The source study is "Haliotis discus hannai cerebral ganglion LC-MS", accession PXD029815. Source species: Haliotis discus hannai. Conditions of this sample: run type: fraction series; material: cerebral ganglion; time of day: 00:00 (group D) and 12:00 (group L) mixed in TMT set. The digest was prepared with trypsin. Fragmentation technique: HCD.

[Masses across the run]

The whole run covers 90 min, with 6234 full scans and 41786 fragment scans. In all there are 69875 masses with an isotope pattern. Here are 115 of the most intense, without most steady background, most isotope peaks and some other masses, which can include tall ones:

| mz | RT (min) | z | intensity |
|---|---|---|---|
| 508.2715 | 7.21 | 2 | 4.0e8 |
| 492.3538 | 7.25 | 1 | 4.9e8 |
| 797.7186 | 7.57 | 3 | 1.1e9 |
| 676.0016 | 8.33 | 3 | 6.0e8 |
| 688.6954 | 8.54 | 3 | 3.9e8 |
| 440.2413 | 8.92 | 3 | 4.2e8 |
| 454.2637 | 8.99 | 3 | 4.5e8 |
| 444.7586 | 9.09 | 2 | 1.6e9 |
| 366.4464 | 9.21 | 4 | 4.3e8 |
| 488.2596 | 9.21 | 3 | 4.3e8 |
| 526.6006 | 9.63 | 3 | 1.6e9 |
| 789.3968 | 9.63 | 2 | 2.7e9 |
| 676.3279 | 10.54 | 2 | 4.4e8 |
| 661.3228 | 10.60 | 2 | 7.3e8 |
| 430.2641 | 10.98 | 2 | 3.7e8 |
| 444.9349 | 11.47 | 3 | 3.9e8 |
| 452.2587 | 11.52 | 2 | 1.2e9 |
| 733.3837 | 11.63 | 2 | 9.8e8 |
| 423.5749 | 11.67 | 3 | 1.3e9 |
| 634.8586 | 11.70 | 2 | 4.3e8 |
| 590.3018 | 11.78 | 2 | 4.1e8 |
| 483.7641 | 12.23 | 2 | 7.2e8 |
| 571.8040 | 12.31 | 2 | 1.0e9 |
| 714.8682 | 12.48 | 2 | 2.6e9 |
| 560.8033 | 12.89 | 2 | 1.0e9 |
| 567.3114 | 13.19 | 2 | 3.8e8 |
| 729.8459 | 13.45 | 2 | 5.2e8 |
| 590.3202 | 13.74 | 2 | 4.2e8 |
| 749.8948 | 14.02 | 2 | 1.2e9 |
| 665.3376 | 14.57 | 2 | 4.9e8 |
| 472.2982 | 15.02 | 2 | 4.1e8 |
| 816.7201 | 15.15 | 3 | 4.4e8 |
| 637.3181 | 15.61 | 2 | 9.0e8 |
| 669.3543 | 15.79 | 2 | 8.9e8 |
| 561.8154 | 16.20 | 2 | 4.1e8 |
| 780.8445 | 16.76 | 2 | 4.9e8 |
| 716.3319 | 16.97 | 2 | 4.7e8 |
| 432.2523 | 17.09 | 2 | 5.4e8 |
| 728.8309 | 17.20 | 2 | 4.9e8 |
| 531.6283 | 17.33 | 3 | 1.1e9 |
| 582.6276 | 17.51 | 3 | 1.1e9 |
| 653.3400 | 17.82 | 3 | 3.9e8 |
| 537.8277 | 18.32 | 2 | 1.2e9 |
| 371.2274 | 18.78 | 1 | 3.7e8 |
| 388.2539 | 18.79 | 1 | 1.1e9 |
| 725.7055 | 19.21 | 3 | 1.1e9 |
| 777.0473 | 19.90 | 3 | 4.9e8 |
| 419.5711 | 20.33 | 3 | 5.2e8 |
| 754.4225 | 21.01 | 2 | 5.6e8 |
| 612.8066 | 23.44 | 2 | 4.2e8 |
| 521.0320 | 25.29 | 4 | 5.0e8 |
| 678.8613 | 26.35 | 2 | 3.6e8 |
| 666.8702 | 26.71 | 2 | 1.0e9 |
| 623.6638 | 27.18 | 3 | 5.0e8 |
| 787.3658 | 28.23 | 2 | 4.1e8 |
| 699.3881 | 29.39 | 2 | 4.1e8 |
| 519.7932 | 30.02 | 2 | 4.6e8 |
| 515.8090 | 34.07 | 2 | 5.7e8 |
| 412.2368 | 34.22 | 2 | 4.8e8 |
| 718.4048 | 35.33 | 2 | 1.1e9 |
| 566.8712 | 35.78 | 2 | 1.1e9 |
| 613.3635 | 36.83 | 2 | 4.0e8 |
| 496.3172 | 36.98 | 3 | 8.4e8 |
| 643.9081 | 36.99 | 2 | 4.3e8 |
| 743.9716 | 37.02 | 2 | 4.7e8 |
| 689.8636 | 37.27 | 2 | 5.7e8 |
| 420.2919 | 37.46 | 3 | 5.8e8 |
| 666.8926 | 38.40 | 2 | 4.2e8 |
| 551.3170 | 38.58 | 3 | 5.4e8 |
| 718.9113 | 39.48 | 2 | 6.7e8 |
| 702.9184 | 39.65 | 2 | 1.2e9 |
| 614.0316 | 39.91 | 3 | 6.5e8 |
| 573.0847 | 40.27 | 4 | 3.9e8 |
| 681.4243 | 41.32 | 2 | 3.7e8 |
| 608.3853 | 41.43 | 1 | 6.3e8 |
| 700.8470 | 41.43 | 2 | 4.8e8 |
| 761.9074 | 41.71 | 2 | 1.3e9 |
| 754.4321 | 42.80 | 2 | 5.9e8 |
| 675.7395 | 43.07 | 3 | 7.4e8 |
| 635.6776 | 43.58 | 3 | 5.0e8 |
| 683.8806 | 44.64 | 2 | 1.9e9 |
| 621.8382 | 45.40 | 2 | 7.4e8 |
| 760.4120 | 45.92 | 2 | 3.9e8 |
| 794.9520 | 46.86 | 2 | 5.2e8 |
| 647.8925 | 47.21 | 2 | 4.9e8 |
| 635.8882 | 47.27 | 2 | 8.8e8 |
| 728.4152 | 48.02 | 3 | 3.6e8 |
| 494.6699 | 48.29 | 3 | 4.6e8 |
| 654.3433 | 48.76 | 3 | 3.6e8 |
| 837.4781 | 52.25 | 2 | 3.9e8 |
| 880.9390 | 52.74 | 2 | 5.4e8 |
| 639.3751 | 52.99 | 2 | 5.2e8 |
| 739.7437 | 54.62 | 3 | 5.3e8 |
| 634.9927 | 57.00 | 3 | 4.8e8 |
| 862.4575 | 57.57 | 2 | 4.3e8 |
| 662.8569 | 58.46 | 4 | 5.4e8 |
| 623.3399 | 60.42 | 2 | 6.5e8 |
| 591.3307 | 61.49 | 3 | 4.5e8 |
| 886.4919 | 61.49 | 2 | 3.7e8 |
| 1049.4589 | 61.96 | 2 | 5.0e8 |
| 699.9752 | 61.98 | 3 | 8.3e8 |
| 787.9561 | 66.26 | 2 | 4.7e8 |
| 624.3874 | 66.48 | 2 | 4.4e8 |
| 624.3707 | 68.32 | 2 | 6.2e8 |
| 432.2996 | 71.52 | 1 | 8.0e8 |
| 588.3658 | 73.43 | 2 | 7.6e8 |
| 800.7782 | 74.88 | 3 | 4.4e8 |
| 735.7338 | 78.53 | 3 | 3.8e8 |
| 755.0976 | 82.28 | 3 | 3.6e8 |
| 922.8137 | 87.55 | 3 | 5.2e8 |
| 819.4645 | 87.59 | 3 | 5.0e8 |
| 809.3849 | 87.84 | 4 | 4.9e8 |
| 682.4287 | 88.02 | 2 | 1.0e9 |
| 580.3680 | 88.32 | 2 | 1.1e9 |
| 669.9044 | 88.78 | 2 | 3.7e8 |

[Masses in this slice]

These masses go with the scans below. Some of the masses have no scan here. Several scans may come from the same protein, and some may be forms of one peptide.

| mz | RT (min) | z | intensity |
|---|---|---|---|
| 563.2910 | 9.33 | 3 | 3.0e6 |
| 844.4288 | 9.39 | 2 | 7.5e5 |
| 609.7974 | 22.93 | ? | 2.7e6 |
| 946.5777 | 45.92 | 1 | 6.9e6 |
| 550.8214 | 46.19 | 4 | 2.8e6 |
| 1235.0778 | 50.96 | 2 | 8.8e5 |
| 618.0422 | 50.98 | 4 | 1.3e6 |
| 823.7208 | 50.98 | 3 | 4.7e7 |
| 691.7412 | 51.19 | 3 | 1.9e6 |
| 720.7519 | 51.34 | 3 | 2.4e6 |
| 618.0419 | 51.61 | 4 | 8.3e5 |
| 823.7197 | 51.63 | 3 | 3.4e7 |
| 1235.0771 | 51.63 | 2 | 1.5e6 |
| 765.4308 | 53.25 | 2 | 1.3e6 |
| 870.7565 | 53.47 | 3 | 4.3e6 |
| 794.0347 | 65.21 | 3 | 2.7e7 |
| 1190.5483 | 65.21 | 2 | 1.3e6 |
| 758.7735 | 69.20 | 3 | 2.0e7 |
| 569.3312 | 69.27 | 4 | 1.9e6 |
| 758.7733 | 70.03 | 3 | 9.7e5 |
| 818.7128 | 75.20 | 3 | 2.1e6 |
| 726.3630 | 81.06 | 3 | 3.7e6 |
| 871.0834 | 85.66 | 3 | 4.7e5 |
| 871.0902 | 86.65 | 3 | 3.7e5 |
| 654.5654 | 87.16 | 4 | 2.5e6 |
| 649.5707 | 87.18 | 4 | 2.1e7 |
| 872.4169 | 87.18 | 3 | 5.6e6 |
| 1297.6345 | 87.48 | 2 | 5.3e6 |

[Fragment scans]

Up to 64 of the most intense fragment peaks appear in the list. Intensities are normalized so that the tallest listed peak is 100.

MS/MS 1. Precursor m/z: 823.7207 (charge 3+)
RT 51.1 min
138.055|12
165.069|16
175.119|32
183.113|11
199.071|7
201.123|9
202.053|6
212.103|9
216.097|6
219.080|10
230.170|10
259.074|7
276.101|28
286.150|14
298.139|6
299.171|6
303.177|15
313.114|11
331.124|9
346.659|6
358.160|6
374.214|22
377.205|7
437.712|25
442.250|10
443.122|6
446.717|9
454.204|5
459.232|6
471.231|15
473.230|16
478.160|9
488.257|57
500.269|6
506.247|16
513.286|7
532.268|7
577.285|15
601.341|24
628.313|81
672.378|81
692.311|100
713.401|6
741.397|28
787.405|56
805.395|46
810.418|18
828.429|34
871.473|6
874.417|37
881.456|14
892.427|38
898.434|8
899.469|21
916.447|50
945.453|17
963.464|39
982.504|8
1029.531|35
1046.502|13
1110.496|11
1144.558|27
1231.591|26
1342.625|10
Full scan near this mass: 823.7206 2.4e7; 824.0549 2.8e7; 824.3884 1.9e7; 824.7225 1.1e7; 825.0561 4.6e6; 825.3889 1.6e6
Annotation:
175.119 y1 +R
303.177 y2 +Q
374.214 y3 +A
488.257 y4 +N
601.341 y5 +I
672.378 y6 +A
787.405 y7 +D
916.447 y8 +E
1029.531 y9 +L
1144.558 y10 +D
1231.591 y11 +S
377.205 b1 +[+229.1629]-M[+15.9949]
506.247 b2 +E
577.285 b3 +A
692.311 b4 +D
805.395 b5 +I
892.427 b6 +S
963.464 b7 +A
1110.496 b8 +M[+15.9949]
286.150 y2-NH3
471.231 y4-NH3
898.434 y8-H2O
1342.625 y12-NH3
442.250 b2-CH4SO
513.286 b3-CH4SO
628.313 b4-CH4SO
741.397 b5-CH4SO
828.429 b6-CH4SO
874.417 b6-H2O
899.469 b7-CH4SO
945.453 b7-H2O
1046.502 b8-CH4SO
183.113 internal IS-H2O
201.123 internal IS
216.097 internal QS
219.080 internal AM[+15.9949]
276.101 internal M[+15.9949]Q
299.171 internal AIN
313.114 internal QSD-H2O
331.124 internal QSD
358.160 internal DLE
478.160 internal M[+15.9949]QSD
230.170 whole tag
Top candidate: [+229.1629]-M[+15.9949]EADISAM[+15.9949]QSDLEDAINAQR
Confidence: firm
Protein: Paramyosin (A0A286QYA2, Haliotis discus)

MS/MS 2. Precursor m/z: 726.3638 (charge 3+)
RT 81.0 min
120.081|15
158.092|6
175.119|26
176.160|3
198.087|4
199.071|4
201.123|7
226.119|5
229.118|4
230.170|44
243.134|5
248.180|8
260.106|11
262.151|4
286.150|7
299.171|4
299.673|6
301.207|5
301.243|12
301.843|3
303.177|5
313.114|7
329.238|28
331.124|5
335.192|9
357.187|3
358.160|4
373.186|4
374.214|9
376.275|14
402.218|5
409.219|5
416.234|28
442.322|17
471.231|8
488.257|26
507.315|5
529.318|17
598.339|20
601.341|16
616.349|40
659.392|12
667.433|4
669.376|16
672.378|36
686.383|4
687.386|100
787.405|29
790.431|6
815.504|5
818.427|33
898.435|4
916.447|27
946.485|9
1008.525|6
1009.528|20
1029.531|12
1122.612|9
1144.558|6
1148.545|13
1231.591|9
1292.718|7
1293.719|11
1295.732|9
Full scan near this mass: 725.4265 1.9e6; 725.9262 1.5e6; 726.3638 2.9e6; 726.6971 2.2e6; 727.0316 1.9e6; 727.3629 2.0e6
Relative to scan 1, the neutral mass is about 292.07 Da lighter. The peaks in common include scan 1's y4, y5, y6, y7, y8, y9, y10 and y11. Shifted by that mass: scan 1's b8 to 818.427 (b6 here).
Annotation:
175.119 y1 +R
303.177 y2 +Q
374.214 y3 +A
488.257 y4 +N
601.341 y5 +I
672.378 y6 +A
787.405 y7 +D
916.447 y8 +E
1029.531 y9 +L
1144.558 y10 +D
1231.591 y11 +S
301.207 b1 +[+229.1629]-A
416.234 b2 +D
529.318 b3 +I
616.349 b4 +S
687.386 b5 +A
818.427 b6 +M
946.485 b7 +Q
1148.545 b9 +SD
158.092 y1-NH3
286.150 y2-NH3
357.187 y3-NH3
471.231 y4-NH3
898.435 y8-H2O
598.339 b4-H2O
669.376 b5-H2O
659.392 a5
790.431 a6
201.123 internal IS
229.118 internal DI
243.134 internal LE
260.106 internal MQ
299.171 internal AIN
313.114 internal QSD-H2O
331.124 internal QSD
358.160 internal DLE
230.170 whole tag
Top candidate: [+229.1629]-ADISAMQSDLEDAINAQR
Confidence: firm
Protein: Paramyosin (A0A286QYA2, Haliotis discus)

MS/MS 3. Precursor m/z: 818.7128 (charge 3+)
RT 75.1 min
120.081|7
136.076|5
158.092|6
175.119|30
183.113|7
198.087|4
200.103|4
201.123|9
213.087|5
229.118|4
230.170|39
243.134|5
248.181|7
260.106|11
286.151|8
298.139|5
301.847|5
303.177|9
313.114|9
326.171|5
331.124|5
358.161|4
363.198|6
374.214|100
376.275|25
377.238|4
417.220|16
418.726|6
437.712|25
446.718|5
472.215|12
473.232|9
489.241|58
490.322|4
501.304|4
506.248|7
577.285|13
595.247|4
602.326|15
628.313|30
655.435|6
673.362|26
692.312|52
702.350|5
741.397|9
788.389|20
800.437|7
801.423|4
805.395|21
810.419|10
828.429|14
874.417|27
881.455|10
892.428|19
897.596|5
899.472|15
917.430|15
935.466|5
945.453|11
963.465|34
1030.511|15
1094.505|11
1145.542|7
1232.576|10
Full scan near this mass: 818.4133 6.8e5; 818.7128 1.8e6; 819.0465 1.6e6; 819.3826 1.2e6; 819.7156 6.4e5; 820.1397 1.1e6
Compared with scan 1, this peptide measures about 15.02 Da lighter. Recurring here: scan 1's b3, b4, b5, b6, b7, y1, y2 and y3.
Annotation:
175.119 y1 +R
303.177 y2 +Q
374.214 y3 +A
489.241 y4 +N[+0.9840]
602.326 y5 +I
673.362 y6 +A
788.389 y7 +D
917.430 y8 +E
1030.511 y9 +L
1145.542 y10 +D
1232.576 y11 +S
506.248 b2 +[+229.1629]-M[+15.9949]E
577.285 b3 +A
692.312 b4 +D
805.395 b5 +I
892.428 b6 +S
963.465 b7 +A
1094.505 b8 +M
158.092 y1-NH3
286.151 y2-NH3
472.215 y4-NH3
628.313 b4-CH4SO
741.397 b5-CH4SO
828.429 b6-CH4SO
874.417 b6-H2O
899.472 b7-CH4SO
945.453 b7-H2O
935.466 a7
183.113 internal IS-H2O
200.103 internal AQ
201.123 internal IS
229.118 internal DI
243.134 internal LE
260.106 internal MQ
313.114 internal QSD-H2O
331.124 internal QSD
358.161 internal DLE
230.170 whole tag
Top candidate: [+229.1629]-M[+15.9949]EADISAMQSDLEDAIN[+0.9840]AQR
Confidence: firm
Protein: Paramyosin (A0A286QYA2, Haliotis discus)

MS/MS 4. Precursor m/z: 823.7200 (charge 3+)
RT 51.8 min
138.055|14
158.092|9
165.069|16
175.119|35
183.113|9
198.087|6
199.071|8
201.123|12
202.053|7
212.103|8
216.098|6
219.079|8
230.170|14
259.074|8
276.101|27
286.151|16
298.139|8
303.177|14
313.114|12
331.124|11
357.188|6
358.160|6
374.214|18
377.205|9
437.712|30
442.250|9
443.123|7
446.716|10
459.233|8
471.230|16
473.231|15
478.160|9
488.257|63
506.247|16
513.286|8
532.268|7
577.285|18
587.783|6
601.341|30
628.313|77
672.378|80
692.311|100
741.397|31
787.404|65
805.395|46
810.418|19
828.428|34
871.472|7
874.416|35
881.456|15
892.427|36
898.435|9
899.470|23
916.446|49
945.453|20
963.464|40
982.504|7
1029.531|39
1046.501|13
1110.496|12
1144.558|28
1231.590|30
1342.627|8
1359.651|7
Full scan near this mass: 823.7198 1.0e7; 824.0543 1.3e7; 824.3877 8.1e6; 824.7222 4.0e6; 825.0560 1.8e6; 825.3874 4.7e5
The same precursor as scan 1. Recurring here: that scan's y4, y5, y6, y7, y8, y9, y10 and y11.
Annotation:
175.119 y1 +R
303.177 y2 +Q
374.214 y3 +A
488.257 y4 +N
601.341 y5 +I
672.378 y6 +A
787.404 y7 +D
916.446 y8 +E
1029.531 y9 +L
1144.558 y10 +D
1231.590 y11 +S
1359.651 y12 +Q
377.205 b1 +[+229.1629]-M[+15.9949]
506.247 b2 +E
577.285 b3 +A
692.311 b4 +D
805.395 b5 +I
892.427 b6 +S
963.464 b7 +A
1110.496 b8 +M[+15.9949]
158.092 y1-NH3
286.151 y2-NH3
357.188 y3-NH3
471.230 y4-NH3
898.435 y8-H2O
1342.627 y12-NH3
442.250 b2-CH4SO
513.286 b3-CH4SO
628.313 b4-CH4SO
741.397 b5-CH4SO
828.428 b6-CH4SO
874.416 b6-H2O
899.470 b7-CH4SO
945.453 b7-H2O
1046.501 b8-CH4SO
183.113 internal IS-H2O
198.087 internal QS-H2O
201.123 internal IS
216.098 internal QS
219.079 internal AM[+15.9949]
276.101 internal M[+15.9949]Q
313.114 internal QSD-H2O
331.124 internal QSD
358.160 internal DLE
478.160 internal M[+15.9949]QSD
230.170 whole tag
Top candidate: [+229.1629]-M[+15.9949]EADISAM[+15.9949]QSDLEDAINAQR
Confidence: firm
Protein: Paramyosin (A0A286QYA2, Haliotis discus)

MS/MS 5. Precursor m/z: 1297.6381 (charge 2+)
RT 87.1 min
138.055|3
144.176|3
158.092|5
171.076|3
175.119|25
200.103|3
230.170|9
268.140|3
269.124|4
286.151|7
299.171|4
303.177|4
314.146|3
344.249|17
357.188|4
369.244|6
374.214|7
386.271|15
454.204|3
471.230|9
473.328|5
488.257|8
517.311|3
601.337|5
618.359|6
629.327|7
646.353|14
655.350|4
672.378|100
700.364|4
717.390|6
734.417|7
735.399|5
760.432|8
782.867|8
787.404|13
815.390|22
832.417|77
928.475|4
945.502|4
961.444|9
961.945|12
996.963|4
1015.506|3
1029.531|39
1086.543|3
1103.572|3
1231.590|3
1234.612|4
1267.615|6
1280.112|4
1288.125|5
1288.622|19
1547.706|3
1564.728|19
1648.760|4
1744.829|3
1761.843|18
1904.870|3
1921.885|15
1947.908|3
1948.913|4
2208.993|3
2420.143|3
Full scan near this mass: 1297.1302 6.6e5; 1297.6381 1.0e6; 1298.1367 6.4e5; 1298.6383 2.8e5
Annotation:
175.119 y1 +R
303.177 y2 +Q
374.214 y3 +A
488.257 y4 +N
601.337 y5 +I
672.378 y6 +A
787.404 y7 +D
1029.531 y9 +LE
1231.590 y11 +SD
1648.760 y15
1761.843 y16 +I
1947.908 y18 +AD
386.271 b1 +[+229.1629]-R
517.311 b2 +M
646.353 b3 +E
717.390 b4 +A
832.417 b5 +D
945.502 b6 +I
1103.572 b8 +SA
1234.612 b9 +M
1564.728 b12 +QSD
782.867 b12++
1921.885 b15 +LED
961.444 b15++
996.963 b16++ +A
158.092 y1-NH3
286.151 y2-NH3
357.188 y3-NH3
471.230 y4-NH3
655.350 y6-NH3
1744.829 y16-NH3
629.327 b3-NH3
700.364 b4-NH3
815.390 b5-NH3
928.475 b6-NH3
1015.506 b7-NH3
1086.543 b8-NH3
1547.706 b12-NH3
1904.870 b15-NH3
618.359 a3
1288.125 precursor-H2O++
1288.622 precursor-NH3++
200.103 internal AQ
299.171 internal AIN
314.146 internal NAQ
230.170 whole tag
961.945 b15++ iso1
1948.913 y18 iso1
Top candidate: [+229.1629]-RMEADISAMQSDLEDAINAQR with an M+1 precursor
Confidence: firm
Protein: Paramyosin (A0A286QYA2, Haliotis discus)

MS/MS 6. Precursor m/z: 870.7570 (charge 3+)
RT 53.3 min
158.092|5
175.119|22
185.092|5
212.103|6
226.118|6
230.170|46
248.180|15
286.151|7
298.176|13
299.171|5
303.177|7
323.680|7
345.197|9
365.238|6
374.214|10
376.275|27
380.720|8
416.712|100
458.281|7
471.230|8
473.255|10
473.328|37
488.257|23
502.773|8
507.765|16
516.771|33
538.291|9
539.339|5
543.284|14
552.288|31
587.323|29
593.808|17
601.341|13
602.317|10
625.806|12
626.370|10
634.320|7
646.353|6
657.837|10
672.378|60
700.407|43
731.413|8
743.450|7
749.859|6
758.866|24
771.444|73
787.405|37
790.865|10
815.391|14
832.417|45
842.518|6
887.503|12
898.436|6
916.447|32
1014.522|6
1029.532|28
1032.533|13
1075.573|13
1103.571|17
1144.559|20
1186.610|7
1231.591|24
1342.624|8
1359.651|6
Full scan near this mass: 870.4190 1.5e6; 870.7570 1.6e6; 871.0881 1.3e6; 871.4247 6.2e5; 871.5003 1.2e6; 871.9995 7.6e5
Annotation:
175.119 y1 +R
303.177 y2 +Q
374.214 y3 +A
488.257 y4 +N
601.341 y5 +I
672.378 y6 +A
787.405 y7 +D
916.447 y8 +E
1029.532 y9 +L
1144.559 y10 +D
1231.591 y11 +S
1359.651 y12 +Q
646.353 b3 +[+229.1629]-RME
323.680 b3++
832.417 b5 +AD
416.712 b5++
473.255 b6++ +I
1032.533 b7 +S
516.771 b7++
1103.571 b8 +A
552.288 b8++
625.806 b9++ +M[+15.9949]
790.865 b12++ +QSD
158.092 y1-NH3
286.151 y2-NH3
471.230 y4-NH3
898.436 y8-H2O
1342.624 y12-NH3
815.391 b5-NH3
1014.522 b7-H2O
507.765 b7-H2O++
543.284 b8-H2O++
1186.610 b9-CH4SO
1075.573 a8
299.171 internal AIN
230.170 whole tag
Top candidate: [+229.1629]-RMEADISAM[+15.9949]QSDLEDAINAQR with an M+1 precursor
Confidence: firm
Protein: Paramyosin (A0A286QYA2, Haliotis discus)

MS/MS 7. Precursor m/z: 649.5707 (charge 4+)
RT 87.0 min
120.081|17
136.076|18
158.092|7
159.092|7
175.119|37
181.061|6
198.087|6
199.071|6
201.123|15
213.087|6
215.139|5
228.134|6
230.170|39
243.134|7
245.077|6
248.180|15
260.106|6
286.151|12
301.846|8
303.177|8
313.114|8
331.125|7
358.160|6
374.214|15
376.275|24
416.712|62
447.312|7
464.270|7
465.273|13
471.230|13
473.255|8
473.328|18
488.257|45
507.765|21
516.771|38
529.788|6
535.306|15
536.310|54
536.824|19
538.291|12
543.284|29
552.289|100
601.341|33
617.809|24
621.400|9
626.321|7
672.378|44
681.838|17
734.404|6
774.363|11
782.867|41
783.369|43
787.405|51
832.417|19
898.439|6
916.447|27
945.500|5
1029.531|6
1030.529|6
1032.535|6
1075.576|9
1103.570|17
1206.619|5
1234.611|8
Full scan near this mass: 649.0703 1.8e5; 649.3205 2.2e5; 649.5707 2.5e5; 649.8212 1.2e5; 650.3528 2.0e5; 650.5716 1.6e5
Annotation:
175.119 y1 +R
303.177 y2 +Q
374.214 y3 +A
488.257 y4 +N
601.341 y5 +I
672.378 y6 +A
787.405 y7 +D
916.447 y8 +E
1029.531 y9 +L
832.417 b5
416.712 b5++
945.500 b6 +I
473.255 b6++
1032.535 b7 +S
516.771 b7++
1103.570 b8 +A
552.289 b8++
1234.611 b9 +M
617.809 b9++
681.838 b10++ +Q
782.867 b12++ +SD
158.092 y1-NH3
286.151 y2-NH3
471.230 y4-NH3
898.439 y8-H2O
507.765 b7-H2O++
543.284 b8-H2O++
1075.576 a8
1206.619 a9
201.123 internal IS
215.139 internal LE-CO
228.134 internal IN
243.134 internal LE
245.077 internal ED
260.106 internal MQ
313.114 internal QSD-H2O
331.125 internal QSD
358.160 internal DLE
230.170 whole tag
783.369 b12++ iso1
1030.529 y9 iso1
Top candidate: [+229.1629]-RMEADISAMQSDLEDAINAQR with an M+2 precursor
Confidence: firm
Protein: Paramyosin (A0A286QYA2, Haliotis discus)

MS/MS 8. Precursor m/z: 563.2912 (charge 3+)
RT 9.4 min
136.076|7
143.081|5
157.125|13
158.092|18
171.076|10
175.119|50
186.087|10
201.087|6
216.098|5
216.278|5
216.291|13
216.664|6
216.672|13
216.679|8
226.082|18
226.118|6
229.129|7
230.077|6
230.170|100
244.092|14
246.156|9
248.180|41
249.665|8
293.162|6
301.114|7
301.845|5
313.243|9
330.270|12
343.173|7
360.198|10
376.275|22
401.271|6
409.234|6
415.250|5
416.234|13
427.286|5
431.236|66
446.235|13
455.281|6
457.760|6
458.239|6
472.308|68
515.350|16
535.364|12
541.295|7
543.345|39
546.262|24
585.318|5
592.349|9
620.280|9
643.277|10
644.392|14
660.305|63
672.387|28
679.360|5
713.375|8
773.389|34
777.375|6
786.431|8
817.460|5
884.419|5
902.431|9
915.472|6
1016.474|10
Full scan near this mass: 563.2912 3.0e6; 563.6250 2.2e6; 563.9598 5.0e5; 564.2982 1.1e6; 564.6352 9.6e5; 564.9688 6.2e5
Annotation:
175.119 y1 +R
246.156 y2 +A
360.198 y3 +N
431.236 y4 +A
546.262 y5 +D
660.305 y6 +N
773.389 y7 +L
902.431 y8 +E
1016.474 y9 +N
472.308 b2 +K[+229.1629]N
543.345 b3 +A
672.387 b4 +E
786.431 b5 +N
915.472 b6 +E
458.239 b6++
158.092 y1-NH3
229.129 y2-NH3
343.173 y3-NH3
643.277 y6-NH3
884.419 y8-H2O
455.281 b2-NH3
330.270 a1
515.350 a3
644.392 a4
186.087 internal NA
201.087 internal AE
216.098 internal EN-CO
226.082 internal EN-H2O
230.077 internal ND
244.092 internal EN
301.114 internal NDA
230.170 whole tag
Top candidate: K[+229.1629]NAENELNDANAR
Confidence: good
Protein: Paramyosin (A0A286QYA2, Haliotis discus)

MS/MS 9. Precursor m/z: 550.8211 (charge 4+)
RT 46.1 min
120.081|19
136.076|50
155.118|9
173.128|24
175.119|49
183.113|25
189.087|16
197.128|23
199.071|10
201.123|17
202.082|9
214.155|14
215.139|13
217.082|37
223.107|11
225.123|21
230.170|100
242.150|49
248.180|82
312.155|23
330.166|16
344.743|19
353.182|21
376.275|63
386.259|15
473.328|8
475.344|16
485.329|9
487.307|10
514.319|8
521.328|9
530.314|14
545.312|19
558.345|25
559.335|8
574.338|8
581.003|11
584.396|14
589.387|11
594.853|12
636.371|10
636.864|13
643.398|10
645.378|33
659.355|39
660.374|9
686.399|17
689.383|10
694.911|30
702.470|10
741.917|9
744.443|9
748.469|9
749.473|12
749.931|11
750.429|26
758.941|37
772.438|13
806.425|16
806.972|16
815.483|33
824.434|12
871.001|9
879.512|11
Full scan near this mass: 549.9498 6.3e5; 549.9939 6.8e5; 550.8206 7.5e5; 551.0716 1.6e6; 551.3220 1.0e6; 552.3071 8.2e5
Annotation:
175.119 y1 +R
344.743 y3++ +K[+229.1629]R
559.335 y7++
594.853 y8++ +A
645.378 y9++ +T
694.911 y10++ +V
758.941 y11++ +Q
815.483 y12++ +I
879.512 y13++ +Q
201.123 b2 +LS
330.166 b3 +E
636.371 y9-H2O++
636.864 y9-NH3++
686.399 y10-NH3++
749.931 y11-H2O++
750.429 y11-NH3++
806.972 y12-NH3++
871.001 y13-NH3++
183.113 b2-H2O
312.155 b3-H2O
173.128 a2
230.170 whole tag
Top candidate: LSELQIQVTALSNDK[+229.1629]RR
Confidence: firm
Protein: Paramyosin (A0A286QYA2, Haliotis discus)

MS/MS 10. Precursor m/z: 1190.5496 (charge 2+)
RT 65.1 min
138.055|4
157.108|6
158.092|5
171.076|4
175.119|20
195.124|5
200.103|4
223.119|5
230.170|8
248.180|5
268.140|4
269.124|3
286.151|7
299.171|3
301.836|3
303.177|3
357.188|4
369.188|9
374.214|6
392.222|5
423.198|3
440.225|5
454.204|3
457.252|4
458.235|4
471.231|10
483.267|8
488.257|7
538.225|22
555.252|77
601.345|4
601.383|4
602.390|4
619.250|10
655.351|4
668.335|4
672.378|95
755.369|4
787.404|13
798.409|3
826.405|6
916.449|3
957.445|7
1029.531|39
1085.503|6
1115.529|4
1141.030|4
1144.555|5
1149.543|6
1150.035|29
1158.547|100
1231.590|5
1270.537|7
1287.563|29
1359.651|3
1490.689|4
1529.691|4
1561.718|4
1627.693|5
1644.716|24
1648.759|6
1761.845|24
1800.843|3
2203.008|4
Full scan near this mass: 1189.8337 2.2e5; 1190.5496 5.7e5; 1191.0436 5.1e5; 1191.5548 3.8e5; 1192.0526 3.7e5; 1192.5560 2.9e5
Relative to scan 4, this peptide measures about 89.05 Da lighter. Shared peaks include that scan's y5, y6, y7, y8, y9, y10, y11 and y12.
Annotation:
175.119 y1 +R
303.177 y2 +Q
374.214 y3 +A
488.257 y4 +N
601.345 y5 +I
672.378 y6 +A
787.404 y7 +D
916.449 y8 +E
1029.531 y9 +L
1144.555 y10 +D
1231.590 y11 +S
1359.651 y12 +Q
1490.689 y13 +M
1561.718 y14 +A
1648.759 y15 +S
1761.845 y16 +I
619.250 b5
157.108 y1-H2O
158.092 y1-NH3
286.151 y2-NH3
357.188 y3-NH3
471.231 y4-NH3
655.351 y6-NH3
369.188 b3-CH4SO
440.225 b4-CH4SO
555.252 b5-CH4SO
668.335 b6-CH4SO
755.369 b7-CH4SO
826.405 b8-CH4SO
957.445 b9-CH4SO
1085.503 b10-CH4SO
1287.563 b12-CH4SO
1529.691 b14-CH4SO
1644.716 b15-CH4SO
1158.547 precursor-CH4SO++
299.171 internal AIN
Top candidate: RM[+15.9949]EADISAMQSDLEDAINAQR
Confidence: firm
Protein: Paramyosin (A0A286QYA2, Haliotis discus)

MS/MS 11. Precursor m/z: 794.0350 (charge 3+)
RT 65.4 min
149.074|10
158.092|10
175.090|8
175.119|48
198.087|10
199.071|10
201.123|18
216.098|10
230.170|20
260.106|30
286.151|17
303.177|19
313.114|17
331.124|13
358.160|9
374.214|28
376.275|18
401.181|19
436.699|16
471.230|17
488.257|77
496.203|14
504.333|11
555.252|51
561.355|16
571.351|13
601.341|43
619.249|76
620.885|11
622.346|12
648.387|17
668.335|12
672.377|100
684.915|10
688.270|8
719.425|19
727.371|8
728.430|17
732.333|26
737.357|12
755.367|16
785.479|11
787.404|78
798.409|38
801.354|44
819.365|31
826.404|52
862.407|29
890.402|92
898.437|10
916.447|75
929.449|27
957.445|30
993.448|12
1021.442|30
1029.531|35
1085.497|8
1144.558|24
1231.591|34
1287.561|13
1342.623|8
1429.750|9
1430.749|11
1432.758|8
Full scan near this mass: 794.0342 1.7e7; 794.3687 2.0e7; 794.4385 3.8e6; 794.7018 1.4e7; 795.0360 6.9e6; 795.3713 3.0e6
Same neutral mass as scan 10, in a different charge state and at about the same time. The peaks in common include that scan's y4, y5, y6, y7, y8, y9, y10 and y11.
Annotation:
175.119 y1 +R
303.177 y2 +Q
374.214 y3 +A
488.257 y4 +N
601.341 y5 +I
672.377 y6 +A
787.404 y7 +D
916.447 y8 +E
1029.531 y9 +L
1144.558 y10 +D
1231.591 y11 +S
619.249 b5
732.333 b6 +I
819.365 b7 +S
890.402 b8 +A
1021.442 b9 +M
158.092 y1-NH3
286.151 y2-NH3
471.230 y4-NH3
898.437 y8-H2O
1342.623 y12-NH3
555.252 b5-CH4SO
668.335 b6-CH4SO
358.160 b6-NH3++
755.367 b7-CH4SO
801.354 b7-H2O
401.181 b7-H2O++
826.404 b8-CH4SO
436.699 b8-H2O++
957.445 b9-CH4SO
1085.497 b10-CH4SO
1287.561 b12-CH4SO
862.407 a8
993.448 a9
198.087 internal QS-H2O
201.123 internal IS
216.098 internal QS
260.106 internal MQ
313.114 internal QSD-H2O
331.124 internal QSD
Top candidate: RM[+15.9949]EADISAMQSDLEDAINAQR
Confidence: firm
Protein: Paramyosin (A0A286QYA2, Haliotis discus)

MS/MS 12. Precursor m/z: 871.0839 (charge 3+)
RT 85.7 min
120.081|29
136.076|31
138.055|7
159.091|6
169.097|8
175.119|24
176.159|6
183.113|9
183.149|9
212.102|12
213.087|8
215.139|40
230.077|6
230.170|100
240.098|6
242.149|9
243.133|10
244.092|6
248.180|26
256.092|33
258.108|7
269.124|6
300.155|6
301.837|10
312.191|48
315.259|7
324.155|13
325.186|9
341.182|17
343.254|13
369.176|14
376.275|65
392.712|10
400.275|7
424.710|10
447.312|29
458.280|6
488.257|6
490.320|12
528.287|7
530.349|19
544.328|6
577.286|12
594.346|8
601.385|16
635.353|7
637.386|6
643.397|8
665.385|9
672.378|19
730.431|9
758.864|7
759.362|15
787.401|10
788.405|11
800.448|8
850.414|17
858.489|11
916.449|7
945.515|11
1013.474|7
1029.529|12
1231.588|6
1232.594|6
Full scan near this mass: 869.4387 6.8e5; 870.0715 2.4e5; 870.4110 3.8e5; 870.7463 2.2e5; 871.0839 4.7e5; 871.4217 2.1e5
Annotation:
175.119 y1 +R
488.257 y4 +NAQ
672.378 y6 +AI
787.401 y7 +D
916.449 y8 +E
1029.529 y9 +L
1231.588 y11 +SD
1232.594 b9-H2O
230.170 whole tag
788.405 y7 iso1
Top candidate: [+229.1629]-RMEADISAM[+15.9949]Q[+0.9840]SDLEDAINAQR with an M+1 precursor
Confidence: tentative
Not ruled out: [+229.1629]-RM[+15.9949]EADISAMQSDLEDAINAQR with an M+2 precursor, speculative; [+229.1629]-RMEADISAM[+15.9949]QSDLEDAINAQR with an M+2 precursor, speculative
Protein: Paramyosin (A0A286QYA2, Haliotis discus)

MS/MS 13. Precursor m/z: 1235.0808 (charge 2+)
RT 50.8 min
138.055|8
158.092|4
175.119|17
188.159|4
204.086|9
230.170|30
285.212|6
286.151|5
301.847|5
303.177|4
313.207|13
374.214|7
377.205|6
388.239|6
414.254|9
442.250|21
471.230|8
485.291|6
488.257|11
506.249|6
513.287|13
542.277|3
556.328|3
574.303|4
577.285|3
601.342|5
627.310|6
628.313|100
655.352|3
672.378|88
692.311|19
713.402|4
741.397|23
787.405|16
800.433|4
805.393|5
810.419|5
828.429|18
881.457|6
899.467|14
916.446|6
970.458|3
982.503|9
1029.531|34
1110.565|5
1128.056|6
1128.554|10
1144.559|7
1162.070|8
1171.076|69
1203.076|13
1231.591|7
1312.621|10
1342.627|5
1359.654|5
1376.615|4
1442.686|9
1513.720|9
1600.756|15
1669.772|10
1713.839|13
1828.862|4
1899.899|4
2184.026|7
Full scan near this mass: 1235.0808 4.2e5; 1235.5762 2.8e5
Same neutral mass as scan 1, in a different charge state and at about the same time. Recurring here: scan 1's y4, y5, y6, y7, y8, y9, y10 and y11.
Annotation:
175.119 y1 +R
303.177 y2 +Q
374.214 y3 +A
488.257 y4 +N
601.342 y5 +I
672.378 y6 +A
787.405 y7 +D
916.446 y8 +E
1029.531 y9 +L
1144.559 y10 +D
1231.591 y11 +S
1359.654 y12 +Q
377.205 b1 +[+229.1629]-M[+15.9949]
506.249 b2 +E
577.285 b3 +A
692.311 b4 +D
805.393 b5 +I
158.092 y1-NH3
286.151 y2-NH3
471.230 y4-NH3
655.352 y6-NH3
1342.627 y12-NH3
1442.686 y13-CH4SO
1513.720 y14-CH4SO
1600.756 y15-CH4SO
1713.839 y16-CH4SO
1828.862 y17-CH4SO
1899.899 y18-CH4SO
442.250 b2-CH4SO
513.287 b3-CH4SO
628.313 b4-CH4SO
741.397 b5-CH4SO
828.429 b6-CH4SO
899.467 b7-CH4SO
1376.615 b11-CH4SO
1203.076 precursor-CH4SO++
230.170 whole tag
Top candidate: [+229.1629]-M[+15.9949]EADISAM[+15.9949]QSDLEDAINAQR
Confidence: firm
Protein: Paramyosin (A0A286QYA2, Haliotis discus)

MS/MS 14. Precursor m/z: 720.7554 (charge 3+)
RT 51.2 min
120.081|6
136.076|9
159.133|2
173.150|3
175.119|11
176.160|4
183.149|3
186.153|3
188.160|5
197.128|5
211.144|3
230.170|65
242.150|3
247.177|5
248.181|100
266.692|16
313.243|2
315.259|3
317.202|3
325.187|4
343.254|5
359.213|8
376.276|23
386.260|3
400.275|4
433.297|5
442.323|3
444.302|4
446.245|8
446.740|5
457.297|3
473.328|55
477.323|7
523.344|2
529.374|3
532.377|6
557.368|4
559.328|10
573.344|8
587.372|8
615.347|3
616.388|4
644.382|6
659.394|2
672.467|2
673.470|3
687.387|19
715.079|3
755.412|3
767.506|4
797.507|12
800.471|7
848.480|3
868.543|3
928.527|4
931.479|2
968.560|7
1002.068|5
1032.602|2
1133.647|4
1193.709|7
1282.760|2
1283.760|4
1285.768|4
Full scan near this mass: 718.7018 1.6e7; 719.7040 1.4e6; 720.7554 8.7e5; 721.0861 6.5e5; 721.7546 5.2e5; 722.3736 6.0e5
Annotation:
175.119 y1 +R
532.377 y2 +K[+229.1629]
266.692 y2++
848.480 y5 +SND
1032.602 y7 +AL
1133.647 y8 +T
317.202 b1 +[+229.1629]-S
446.245 b2 +E
559.328 b3 +L
687.387 b4 +Q
800.471 b5 +I
928.527 b6 +Q
659.394 a4
715.079 precursor-NH3+++
230.170 whole tag
Top candidate: [+229.1629]-SELQIQVTALSNDK[+229.1629]R
Confidence: good
Protein: Paramyosin (A0A286QYA2, Haliotis discus)

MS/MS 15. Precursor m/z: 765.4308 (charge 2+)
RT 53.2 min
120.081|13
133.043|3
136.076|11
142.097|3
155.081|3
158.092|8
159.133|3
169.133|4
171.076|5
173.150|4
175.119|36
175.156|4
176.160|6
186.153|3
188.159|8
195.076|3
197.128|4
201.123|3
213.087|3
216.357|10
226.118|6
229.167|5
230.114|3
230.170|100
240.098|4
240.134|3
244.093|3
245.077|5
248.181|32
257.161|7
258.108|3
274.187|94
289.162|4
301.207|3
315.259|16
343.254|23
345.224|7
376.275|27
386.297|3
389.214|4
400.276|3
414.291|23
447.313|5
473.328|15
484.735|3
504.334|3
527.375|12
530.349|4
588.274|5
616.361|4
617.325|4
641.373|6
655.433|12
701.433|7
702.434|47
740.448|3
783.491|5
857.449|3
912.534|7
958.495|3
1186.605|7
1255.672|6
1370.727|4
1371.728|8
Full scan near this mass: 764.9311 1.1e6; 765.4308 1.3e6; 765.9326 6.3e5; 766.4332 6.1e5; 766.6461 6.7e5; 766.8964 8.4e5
Annotation:
175.119 y1 +R
274.187 y2 +V
389.214 y3 +D
617.325 y5 +VE
1186.605 y10
343.254 b1 +[+229.1629]-I
414.291 b2 +A
527.375 b3 +L
655.433 b4 +Q
783.491 b5 +Q
912.534 b6 +E
1255.672 b9 +VED
158.092 y1-NH3
257.161 y2-NH3
315.259 a1
386.297 a2
230.170 whole tag
Top candidate: [+229.1629]-IALQQEVEDVR with an M+1 precursor
Confidence: firm
Protein: Paramyosin (A0A286QYA2, Haliotis discus)

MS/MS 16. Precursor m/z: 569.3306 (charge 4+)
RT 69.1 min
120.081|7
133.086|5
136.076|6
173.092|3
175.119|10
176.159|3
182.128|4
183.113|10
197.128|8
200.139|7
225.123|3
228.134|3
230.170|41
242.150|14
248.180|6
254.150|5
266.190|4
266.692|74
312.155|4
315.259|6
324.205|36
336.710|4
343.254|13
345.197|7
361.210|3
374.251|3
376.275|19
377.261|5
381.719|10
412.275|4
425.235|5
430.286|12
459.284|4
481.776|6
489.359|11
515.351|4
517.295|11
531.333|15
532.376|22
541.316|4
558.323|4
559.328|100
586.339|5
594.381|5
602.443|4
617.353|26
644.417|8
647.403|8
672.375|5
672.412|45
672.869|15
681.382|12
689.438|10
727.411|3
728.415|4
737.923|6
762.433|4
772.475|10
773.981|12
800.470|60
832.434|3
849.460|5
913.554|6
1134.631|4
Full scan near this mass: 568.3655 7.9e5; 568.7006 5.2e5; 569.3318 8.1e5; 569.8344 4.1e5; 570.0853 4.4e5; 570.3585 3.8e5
Against scan 14, this peptide measures about 114.05 Da heavier. Recurring here: scan 14's y1, y2 and y2++.
Annotation:
175.119 y1 +R
532.376 y2 +K[+229.1629]
266.692 y2++
647.403 y3 +D
324.205 y3++
762.433 y4 +N[+0.9840]
381.719 y4++
849.460 y5 +S
425.235 y5++
481.776 y6++ +L
517.295 y7++ +A
345.197 y7+++
1134.631 y8 +T
617.353 y9++ +V
681.382 y10++ +Q
737.923 y11++ +I
343.254 b1 +[+229.1629]-L
430.286 b2 +S
559.328 b3 +E
672.412 b4 +L
800.470 b5 +Q
913.554 b6 +I
515.351 y2-NH3
832.434 y5-NH3
672.375 y10-H2O++
672.869 y10-NH3++
412.275 b2-H2O
541.316 b3-H2O
315.259 a1
531.333 a3
644.417 a4
772.475 a5
173.092 internal TA
200.139 internal QV-CO
228.134 internal QV
242.150 internal LQ
230.170 whole tag
Top candidate: [+229.1629]-LSELQIQVTALSN[+0.9840]DK[+229.1629]R
Confidence: firm
Protein: Paramyosin (A0A286QYA2, Haliotis discus)

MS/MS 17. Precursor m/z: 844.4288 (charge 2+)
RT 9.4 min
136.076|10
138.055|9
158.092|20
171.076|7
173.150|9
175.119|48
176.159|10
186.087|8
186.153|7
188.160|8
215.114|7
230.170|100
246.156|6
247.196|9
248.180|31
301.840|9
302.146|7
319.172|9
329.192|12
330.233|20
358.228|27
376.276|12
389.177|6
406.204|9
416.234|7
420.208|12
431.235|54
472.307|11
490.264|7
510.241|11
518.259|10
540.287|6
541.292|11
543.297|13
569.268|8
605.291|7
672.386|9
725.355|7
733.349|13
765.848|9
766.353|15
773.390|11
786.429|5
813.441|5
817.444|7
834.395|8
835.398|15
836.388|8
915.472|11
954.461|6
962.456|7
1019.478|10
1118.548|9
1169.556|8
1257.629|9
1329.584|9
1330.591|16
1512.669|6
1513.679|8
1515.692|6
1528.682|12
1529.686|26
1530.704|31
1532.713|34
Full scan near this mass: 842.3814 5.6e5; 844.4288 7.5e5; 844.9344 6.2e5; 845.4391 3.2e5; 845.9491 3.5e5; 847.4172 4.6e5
The same neutral mass as scan 8, at another charge and at about the same time. A modification may sit on another residue here, which would move the fragments between the two sites. Shared peaks include that scan's b2, b4, b5, b6, y1, y2, y4 and y7.
Annotation:
175.119 y1 +R
246.156 y2 +A
431.235 y4 +AN
773.390 y7 +LND
1330.591 y12
472.307 b2 +[+229.1629]-KN
672.386 b4 +AE
786.429 b5 +N
915.472 b6 +E
1257.629 b9 +LND
158.092 y1-NH3
230.170 whole tag
Top candidate: [+229.1629]-KNAENELNDANAR
Confidence: fair
Not ruled out: K[+229.1629]NAENELNDANAR, speculative
Too few site-determining ions to place the modification firmly.
Protein: Paramyosin (A0A286QYA2, Haliotis discus)

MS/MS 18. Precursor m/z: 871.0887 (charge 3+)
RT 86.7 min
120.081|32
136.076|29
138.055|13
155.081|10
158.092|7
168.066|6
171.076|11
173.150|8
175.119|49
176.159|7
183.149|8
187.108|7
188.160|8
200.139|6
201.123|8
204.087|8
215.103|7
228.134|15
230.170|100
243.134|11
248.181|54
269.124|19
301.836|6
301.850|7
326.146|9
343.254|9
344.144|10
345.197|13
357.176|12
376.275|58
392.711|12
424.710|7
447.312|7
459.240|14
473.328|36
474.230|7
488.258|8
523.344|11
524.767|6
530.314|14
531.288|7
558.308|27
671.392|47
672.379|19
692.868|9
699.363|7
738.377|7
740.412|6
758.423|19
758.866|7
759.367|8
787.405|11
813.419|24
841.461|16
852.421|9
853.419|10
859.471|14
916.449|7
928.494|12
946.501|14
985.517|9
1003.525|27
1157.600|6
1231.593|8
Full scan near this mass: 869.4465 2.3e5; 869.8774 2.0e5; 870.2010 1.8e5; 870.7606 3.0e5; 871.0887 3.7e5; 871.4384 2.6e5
Annotation:
175.119 y1 +R
488.258 y4 +NAQ
672.379 y6 +AI
787.405 y7 +D
916.449 y8 +E
1231.593 y11 +SDL
424.710 b5++
524.767 b7++ +IS
158.092 y1-NH3
230.170 whole tag
Top candidate: [+229.1629]-RM[+15.9949]EADISAMQSDLEDAINAQR with an M+2 precursor
Confidence: good
Protein: Paramyosin (A0A286QYA2, Haliotis discus)

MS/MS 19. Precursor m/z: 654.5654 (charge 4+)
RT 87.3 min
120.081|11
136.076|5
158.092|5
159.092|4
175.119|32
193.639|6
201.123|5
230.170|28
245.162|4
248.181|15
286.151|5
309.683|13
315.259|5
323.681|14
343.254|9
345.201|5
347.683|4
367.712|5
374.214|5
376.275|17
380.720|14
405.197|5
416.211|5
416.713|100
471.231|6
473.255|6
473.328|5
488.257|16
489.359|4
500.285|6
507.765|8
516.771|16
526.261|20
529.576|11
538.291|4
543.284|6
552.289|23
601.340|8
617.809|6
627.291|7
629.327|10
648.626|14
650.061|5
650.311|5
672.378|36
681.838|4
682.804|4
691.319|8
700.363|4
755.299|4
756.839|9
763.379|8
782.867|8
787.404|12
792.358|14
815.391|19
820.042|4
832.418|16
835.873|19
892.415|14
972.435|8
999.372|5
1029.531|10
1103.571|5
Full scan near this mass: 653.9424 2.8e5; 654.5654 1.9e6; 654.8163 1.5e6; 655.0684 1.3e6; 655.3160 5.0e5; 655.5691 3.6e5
Relative to scan 10, this peptide measures about 235.15 Da heavier. Shared peaks include that scan's y1, y3, y4, y5, y6 and y7.
Annotation:
175.119 y1 +R
374.214 y3 +AQ
488.257 y4 +N
601.340 y5 +I
672.378 y6 +A
787.404 y7 +D
526.261 y9++ +LE[+21.9819]
627.291 y11++ +SD
691.319 y12++ +Q
756.839 y13++ +M
792.358 y14++ +A
835.873 y15++ +S
892.415 y16++ +I
193.639 b1++ +[+229.1629]-R
323.681 b3++ +ME
832.418 b5 +AD
416.713 b5++
473.255 b6++ +I
516.771 b7++ +S
1103.571 b8 +A
552.289 b8++
617.809 b9++ +M
681.838 b10++ +Q
782.867 b12++ +SD
972.435 b15++ +LE[+21.9819]D
158.092 y1-NH3
286.151 y2-NH3
471.231 y4-NH3
682.804 y12-NH3++
500.285 b2-NH3
629.327 b3-NH3
700.363 b4-NH3
815.391 b5-NH3
507.765 b7-H2O++
543.284 b8-H2O++
650.061 precursor-H2O++++
650.311 precursor-NH3++++
201.123 internal IS
230.170 whole tag
Top candidate: [+229.1629]-RMEADISAMQSDLEDAINAQR, carrying a sodium ion in place of a proton (+21.982 Da) at an undetermined site
Confidence: good
Protein: Paramyosin (A0A286QYA2, Haliotis discus)

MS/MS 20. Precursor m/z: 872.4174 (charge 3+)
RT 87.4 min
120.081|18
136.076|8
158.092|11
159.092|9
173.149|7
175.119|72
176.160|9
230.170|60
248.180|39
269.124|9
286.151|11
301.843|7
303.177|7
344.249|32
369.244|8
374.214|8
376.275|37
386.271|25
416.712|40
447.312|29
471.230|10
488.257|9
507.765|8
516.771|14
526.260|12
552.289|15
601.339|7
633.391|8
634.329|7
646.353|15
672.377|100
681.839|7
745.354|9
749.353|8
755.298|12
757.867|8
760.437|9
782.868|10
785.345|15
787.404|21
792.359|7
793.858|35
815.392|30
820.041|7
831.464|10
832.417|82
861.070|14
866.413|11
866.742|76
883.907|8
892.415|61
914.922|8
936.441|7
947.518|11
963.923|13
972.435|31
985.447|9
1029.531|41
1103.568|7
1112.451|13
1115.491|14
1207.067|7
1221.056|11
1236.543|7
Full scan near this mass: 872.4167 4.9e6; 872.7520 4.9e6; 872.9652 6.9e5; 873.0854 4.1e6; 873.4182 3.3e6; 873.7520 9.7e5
Same neutral mass as scan 19, in a different charge state and at about the same time. Shared peaks include scan 19's y3, y4, y5, y6, y7, y9++, y14++ and y16++.
Annotation:
175.119 y1 +R
303.177 y2 +Q
374.214 y3 +A
488.257 y4 +N
601.339 y5 +I
672.377 y6 +A
787.404 y7 +D
526.260 y9++ +LE[+21.9819]
792.359 y14++
892.415 y16++ +IS
985.447 y18++ +AD
1115.491 y20++ +ME
386.271 b1 +[+229.1629]-R
646.353 b3 +ME
832.417 b5 +AD
416.712 b5++
516.771 b7++ +IS
1103.568 b8 +A
552.289 b8++
681.839 b10++ +MQ
782.868 b12++ +SD
914.922 b14++ +LE[+21.9819]
972.435 b15++ +D
1221.056 b20++
158.092 y1-NH3
286.151 y2-NH3
471.230 y4-NH3
1236.543 y11-NH3
883.907 y16-NH3++
815.392 b5-NH3
507.765 b7-H2O++
963.923 b15-NH3++
866.413 precursor-H2O+++
866.742 precursor-NH3+++
230.170 whole tag
Top candidate: [+229.1629]-RMEADISAMQSDLEDAINAQR with a sodium ion in place of a proton (+21.982 Da); the site is not settled
Confidence: good
Protein: Paramyosin (A0A286QYA2, Haliotis discus)

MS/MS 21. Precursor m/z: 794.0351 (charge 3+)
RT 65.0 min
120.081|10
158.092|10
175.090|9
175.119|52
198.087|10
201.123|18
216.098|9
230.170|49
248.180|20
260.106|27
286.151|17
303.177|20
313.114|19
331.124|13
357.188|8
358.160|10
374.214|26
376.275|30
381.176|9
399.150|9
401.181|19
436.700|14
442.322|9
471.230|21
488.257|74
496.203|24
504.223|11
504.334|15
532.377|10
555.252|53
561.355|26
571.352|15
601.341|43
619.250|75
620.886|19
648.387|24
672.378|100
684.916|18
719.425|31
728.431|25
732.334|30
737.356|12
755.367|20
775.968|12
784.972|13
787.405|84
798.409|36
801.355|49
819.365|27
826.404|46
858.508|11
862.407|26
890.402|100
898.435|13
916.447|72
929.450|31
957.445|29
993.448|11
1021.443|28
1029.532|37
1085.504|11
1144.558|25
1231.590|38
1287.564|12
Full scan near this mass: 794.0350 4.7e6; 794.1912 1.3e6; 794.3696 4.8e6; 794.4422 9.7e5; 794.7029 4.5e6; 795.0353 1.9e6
The same precursor as scan 11 and at about the same time. Recurring here: that scan's y4, y5, y6, y7, y8, y9, y10 and y11.
Annotation:
175.119 y1 +R
303.177 y2 +Q
374.214 y3 +A
488.257 y4 +N
601.341 y5 +I
672.378 y6 +A
787.405 y7 +D
916.447 y8 +E
1029.532 y9 +L
1144.558 y10 +D
1231.590 y11 +S
504.223 b4
619.250 b5 +D
732.334 b6 +I
819.365 b7 +S
890.402 b8 +A
1021.443 b9 +M
158.092 y1-NH3
286.151 y2-NH3
357.188 y3-NH3
471.230 y4-NH3
898.435 y8-H2O
555.252 b5-CH4SO
358.160 b6-NH3++
755.367 b7-CH4SO
801.355 b7-H2O
401.181 b7-H2O++
826.404 b8-CH4SO
436.700 b8-H2O++
957.445 b9-CH4SO
1085.504 b10-CH4SO
1287.564 b12-CH4SO
862.407 a8
993.448 a9
198.087 internal QS-H2O
201.123 internal IS
216.098 internal QS
260.106 internal MQ
313.114 internal QSD-H2O
331.124 internal QSD
Top candidate: RM[+15.9949]EADISAMQSDLEDAINAQR
Confidence: firm
Protein: Paramyosin (A0A286QYA2, Haliotis discus)

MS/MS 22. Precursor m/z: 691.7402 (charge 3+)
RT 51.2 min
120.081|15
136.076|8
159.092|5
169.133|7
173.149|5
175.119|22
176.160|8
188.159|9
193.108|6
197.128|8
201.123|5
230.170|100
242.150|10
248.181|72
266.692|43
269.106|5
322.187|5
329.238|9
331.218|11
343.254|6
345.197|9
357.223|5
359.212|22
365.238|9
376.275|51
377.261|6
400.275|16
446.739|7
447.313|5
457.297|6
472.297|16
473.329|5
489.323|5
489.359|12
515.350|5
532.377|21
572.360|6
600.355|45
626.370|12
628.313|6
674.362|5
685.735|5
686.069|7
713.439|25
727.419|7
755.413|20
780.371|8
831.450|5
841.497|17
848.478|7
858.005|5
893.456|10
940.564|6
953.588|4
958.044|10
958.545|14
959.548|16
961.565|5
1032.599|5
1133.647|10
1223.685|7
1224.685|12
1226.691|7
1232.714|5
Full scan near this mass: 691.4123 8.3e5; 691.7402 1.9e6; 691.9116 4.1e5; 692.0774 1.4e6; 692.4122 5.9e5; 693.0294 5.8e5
Relative to scan 14, this peptide measures about 87.05 Da lighter. Shared peaks include scan 14's y1, y2, y2++, y5, y7 and y8. Shifted by that mass: scan 14's b4 to 600.355 (b3 here), b5 to 713.439 (b4 here), b6 to 841.497 (b5 here).
Annotation:
175.119 y1 +R
532.377 y2 +K[+229.1629]
266.692 y2++
848.478 y5 +SND
961.565 y6 +L
1032.599 y7 +A
1133.647 y8 +T
1232.714 y9 +V
858.005 y13++
359.212 b1 +[+229.1629]-E
472.297 b2 +L
600.355 b3 +Q
713.439 b4 +I
841.497 b5 +Q
940.564 b6 +V
515.350 y2-NH3
831.450 y5-NH3
331.218 a1
572.360 a3
685.735 precursor-H2O+++
686.069 precursor-NH3+++
674.362 internal SNDK[+229.1629]
230.170 whole tag
Top candidate: [+229.1629]-ELQIQVTALSNDK[+229.1629]R
Confidence: firm
Protein: Paramyosin (A0A286QYA2, Haliotis discus)

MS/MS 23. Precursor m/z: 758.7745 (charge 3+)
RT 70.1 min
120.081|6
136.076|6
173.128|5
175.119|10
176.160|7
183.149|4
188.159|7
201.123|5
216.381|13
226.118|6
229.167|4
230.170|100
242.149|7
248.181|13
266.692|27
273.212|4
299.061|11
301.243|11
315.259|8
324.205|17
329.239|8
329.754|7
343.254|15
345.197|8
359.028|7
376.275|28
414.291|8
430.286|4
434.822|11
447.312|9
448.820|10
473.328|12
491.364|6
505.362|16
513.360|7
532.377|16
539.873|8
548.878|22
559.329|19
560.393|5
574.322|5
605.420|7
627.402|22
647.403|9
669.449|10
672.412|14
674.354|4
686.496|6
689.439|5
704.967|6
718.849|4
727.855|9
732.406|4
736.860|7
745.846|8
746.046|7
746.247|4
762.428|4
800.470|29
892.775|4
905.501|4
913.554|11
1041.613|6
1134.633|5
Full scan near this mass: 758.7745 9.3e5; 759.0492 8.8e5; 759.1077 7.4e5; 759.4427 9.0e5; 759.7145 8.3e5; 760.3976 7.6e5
The same neutral mass as scan 16, in a different charge state. Shared peaks include that scan's b6, y1, y2, y2++, y3, y3++, y4 and y8.
Annotation:
175.119 y1 +R
532.377 y2 +K[+229.1629]
266.692 y2++
647.403 y3 +D
324.205 y3++
762.428 y4 +N[+0.9840]
1134.633 y8
343.254 b1 +[+229.1629]-L
430.286 b2 +S
559.329 b3 +E
672.412 b4 +L
800.470 b5 +Q
913.554 b6 +I
1041.613 b7 +Q
315.259 a1
230.170 whole tag
Top candidate: [+229.1629]-LSELQIQVTALSN[+0.9840]DK[+229.1629]R
Confidence: firm
Protein: Paramyosin (A0A286QYA2, Haliotis discus)

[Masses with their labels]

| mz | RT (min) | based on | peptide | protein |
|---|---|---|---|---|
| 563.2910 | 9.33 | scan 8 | K[+229.1629]NAENELNDANAR | Paramyosin (A0A286QYA2) |
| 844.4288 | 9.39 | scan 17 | [+229.1629]-KNAENELNDANAR (site uncertain) | Paramyosin (A0A286QYA2) |
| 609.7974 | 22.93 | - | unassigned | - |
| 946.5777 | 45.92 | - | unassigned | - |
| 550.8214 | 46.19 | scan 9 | LSELQIQVTALSNDK[+229.1629]RR | Paramyosin (A0A286QYA2) |
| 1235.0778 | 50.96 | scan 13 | [+229.1629]-M[+15.9949]EADISAM[+15.9949]QSDLEDAINAQR | Paramyosin (A0A286QYA2) |
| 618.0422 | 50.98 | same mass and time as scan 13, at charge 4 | [+229.1629]-M[+15.9949]EADISAM[+15.9949]QSDLEDAINAQR | Paramyosin (A0A286QYA2) |
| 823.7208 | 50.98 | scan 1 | [+229.1629]-M[+15.9949]EADISAM[+15.9949]QSDLEDAINAQR | Paramyosin (A0A286QYA2) |
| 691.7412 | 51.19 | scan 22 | [+229.1629]-ELQIQVTALSNDK[+229.1629]R | Paramyosin (A0A286QYA2) |
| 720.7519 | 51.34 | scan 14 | [+229.1629]-SELQIQVTALSNDK[+229.1629]R | Paramyosin (A0A286QYA2) |
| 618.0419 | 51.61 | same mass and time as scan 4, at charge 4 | [+229.1629]-M[+15.9949]EADISAM[+15.9949]QSDLEDAINAQR | Paramyosin (A0A286QYA2) |
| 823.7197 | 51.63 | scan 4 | [+229.1629]-M[+15.9949]EADISAM[+15.9949]QSDLEDAINAQR | Paramyosin (A0A286QYA2) |
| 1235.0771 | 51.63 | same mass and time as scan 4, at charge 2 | [+229.1629]-M[+15.9949]EADISAM[+15.9949]QSDLEDAINAQR | Paramyosin (A0A286QYA2) |
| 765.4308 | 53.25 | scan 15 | [+229.1629]-IALQQEVEDVR with an M+1 precursor | Paramyosin (A0A286QYA2) |
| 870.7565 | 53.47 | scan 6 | [+229.1629]-RMEADISAM[+15.9949]QSDLEDAINAQR with an M+1 precursor | Paramyosin (A0A286QYA2) |
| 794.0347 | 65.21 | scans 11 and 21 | RM[+15.9949]EADISAMQSDLEDAINAQR | Paramyosin (A0A286QYA2) |
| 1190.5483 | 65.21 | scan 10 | RM[+15.9949]EADISAMQSDLEDAINAQR | Paramyosin (A0A286QYA2) |
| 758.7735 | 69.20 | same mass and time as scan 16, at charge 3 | [+229.1629]-LSELQIQVTALSN[+0.9840]DK[+229.1629]R | Paramyosin (A0A286QYA2) |
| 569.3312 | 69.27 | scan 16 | [+229.1629]-LSELQIQVTALSN[+0.9840]DK[+229.1629]R | Paramyosin (A0A286QYA2) |
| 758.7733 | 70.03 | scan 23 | [+229.1629]-LSELQIQVTALSN[+0.9840]DK[+229.1629]R | Paramyosin (A0A286QYA2) |
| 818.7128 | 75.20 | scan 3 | [+229.1629]-M[+15.9949]EADISAMQSDLEDAIN[+0.9840]AQR | Paramyosin (A0A286QYA2) |
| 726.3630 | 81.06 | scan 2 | [+229.1629]-ADISAMQSDLEDAINAQR | Paramyosin (A0A286QYA2) |
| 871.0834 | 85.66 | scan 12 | [+229.1629]-RMEADISAM[+15.9949]Q[+0.9840]SDLEDAINAQR with an M+1 precursor (modification uncertain) | Paramyosin (A0A286QYA2) |
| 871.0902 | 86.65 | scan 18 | [+229.1629]-RM[+15.9949]EADISAMQSDLEDAINAQR with an M+2 precursor | Paramyosin (A0A286QYA2) |
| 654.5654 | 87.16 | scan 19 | [+229.1629]-RMEADISAMQSDLEDAINAQR plus a sodium ion in place of a proton (+21.982 Da), site not determined | Paramyosin (A0A286QYA2) |
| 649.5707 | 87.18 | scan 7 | [+229.1629]-RMEADISAMQSDLEDAINAQR with an M+2 precursor | Paramyosin (A0A286QYA2) |
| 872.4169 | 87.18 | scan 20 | [+229.1629]-RMEADISAMQSDLEDAINAQR plus a sodium ion in place of a proton (+21.982 Da), site not determined | Paramyosin (A0A286QYA2) |
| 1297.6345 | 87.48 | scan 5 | [+229.1629]-RMEADISAMQSDLEDAINAQR with an M+1 precursor | Paramyosin (A0A286QYA2) |

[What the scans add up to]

- Scans 1, 2, 3, 4, 5, 6, 7, 8, 9, 10, 11, 12, 13, 14, 15, 16, 17, 18, 19, 20, 21, 22 and 23: 9 peptides of Paramyosin (A0A286QYA2, Haliotis discus). These scans cover residues 602-612 and 623-672 of its 860 residues.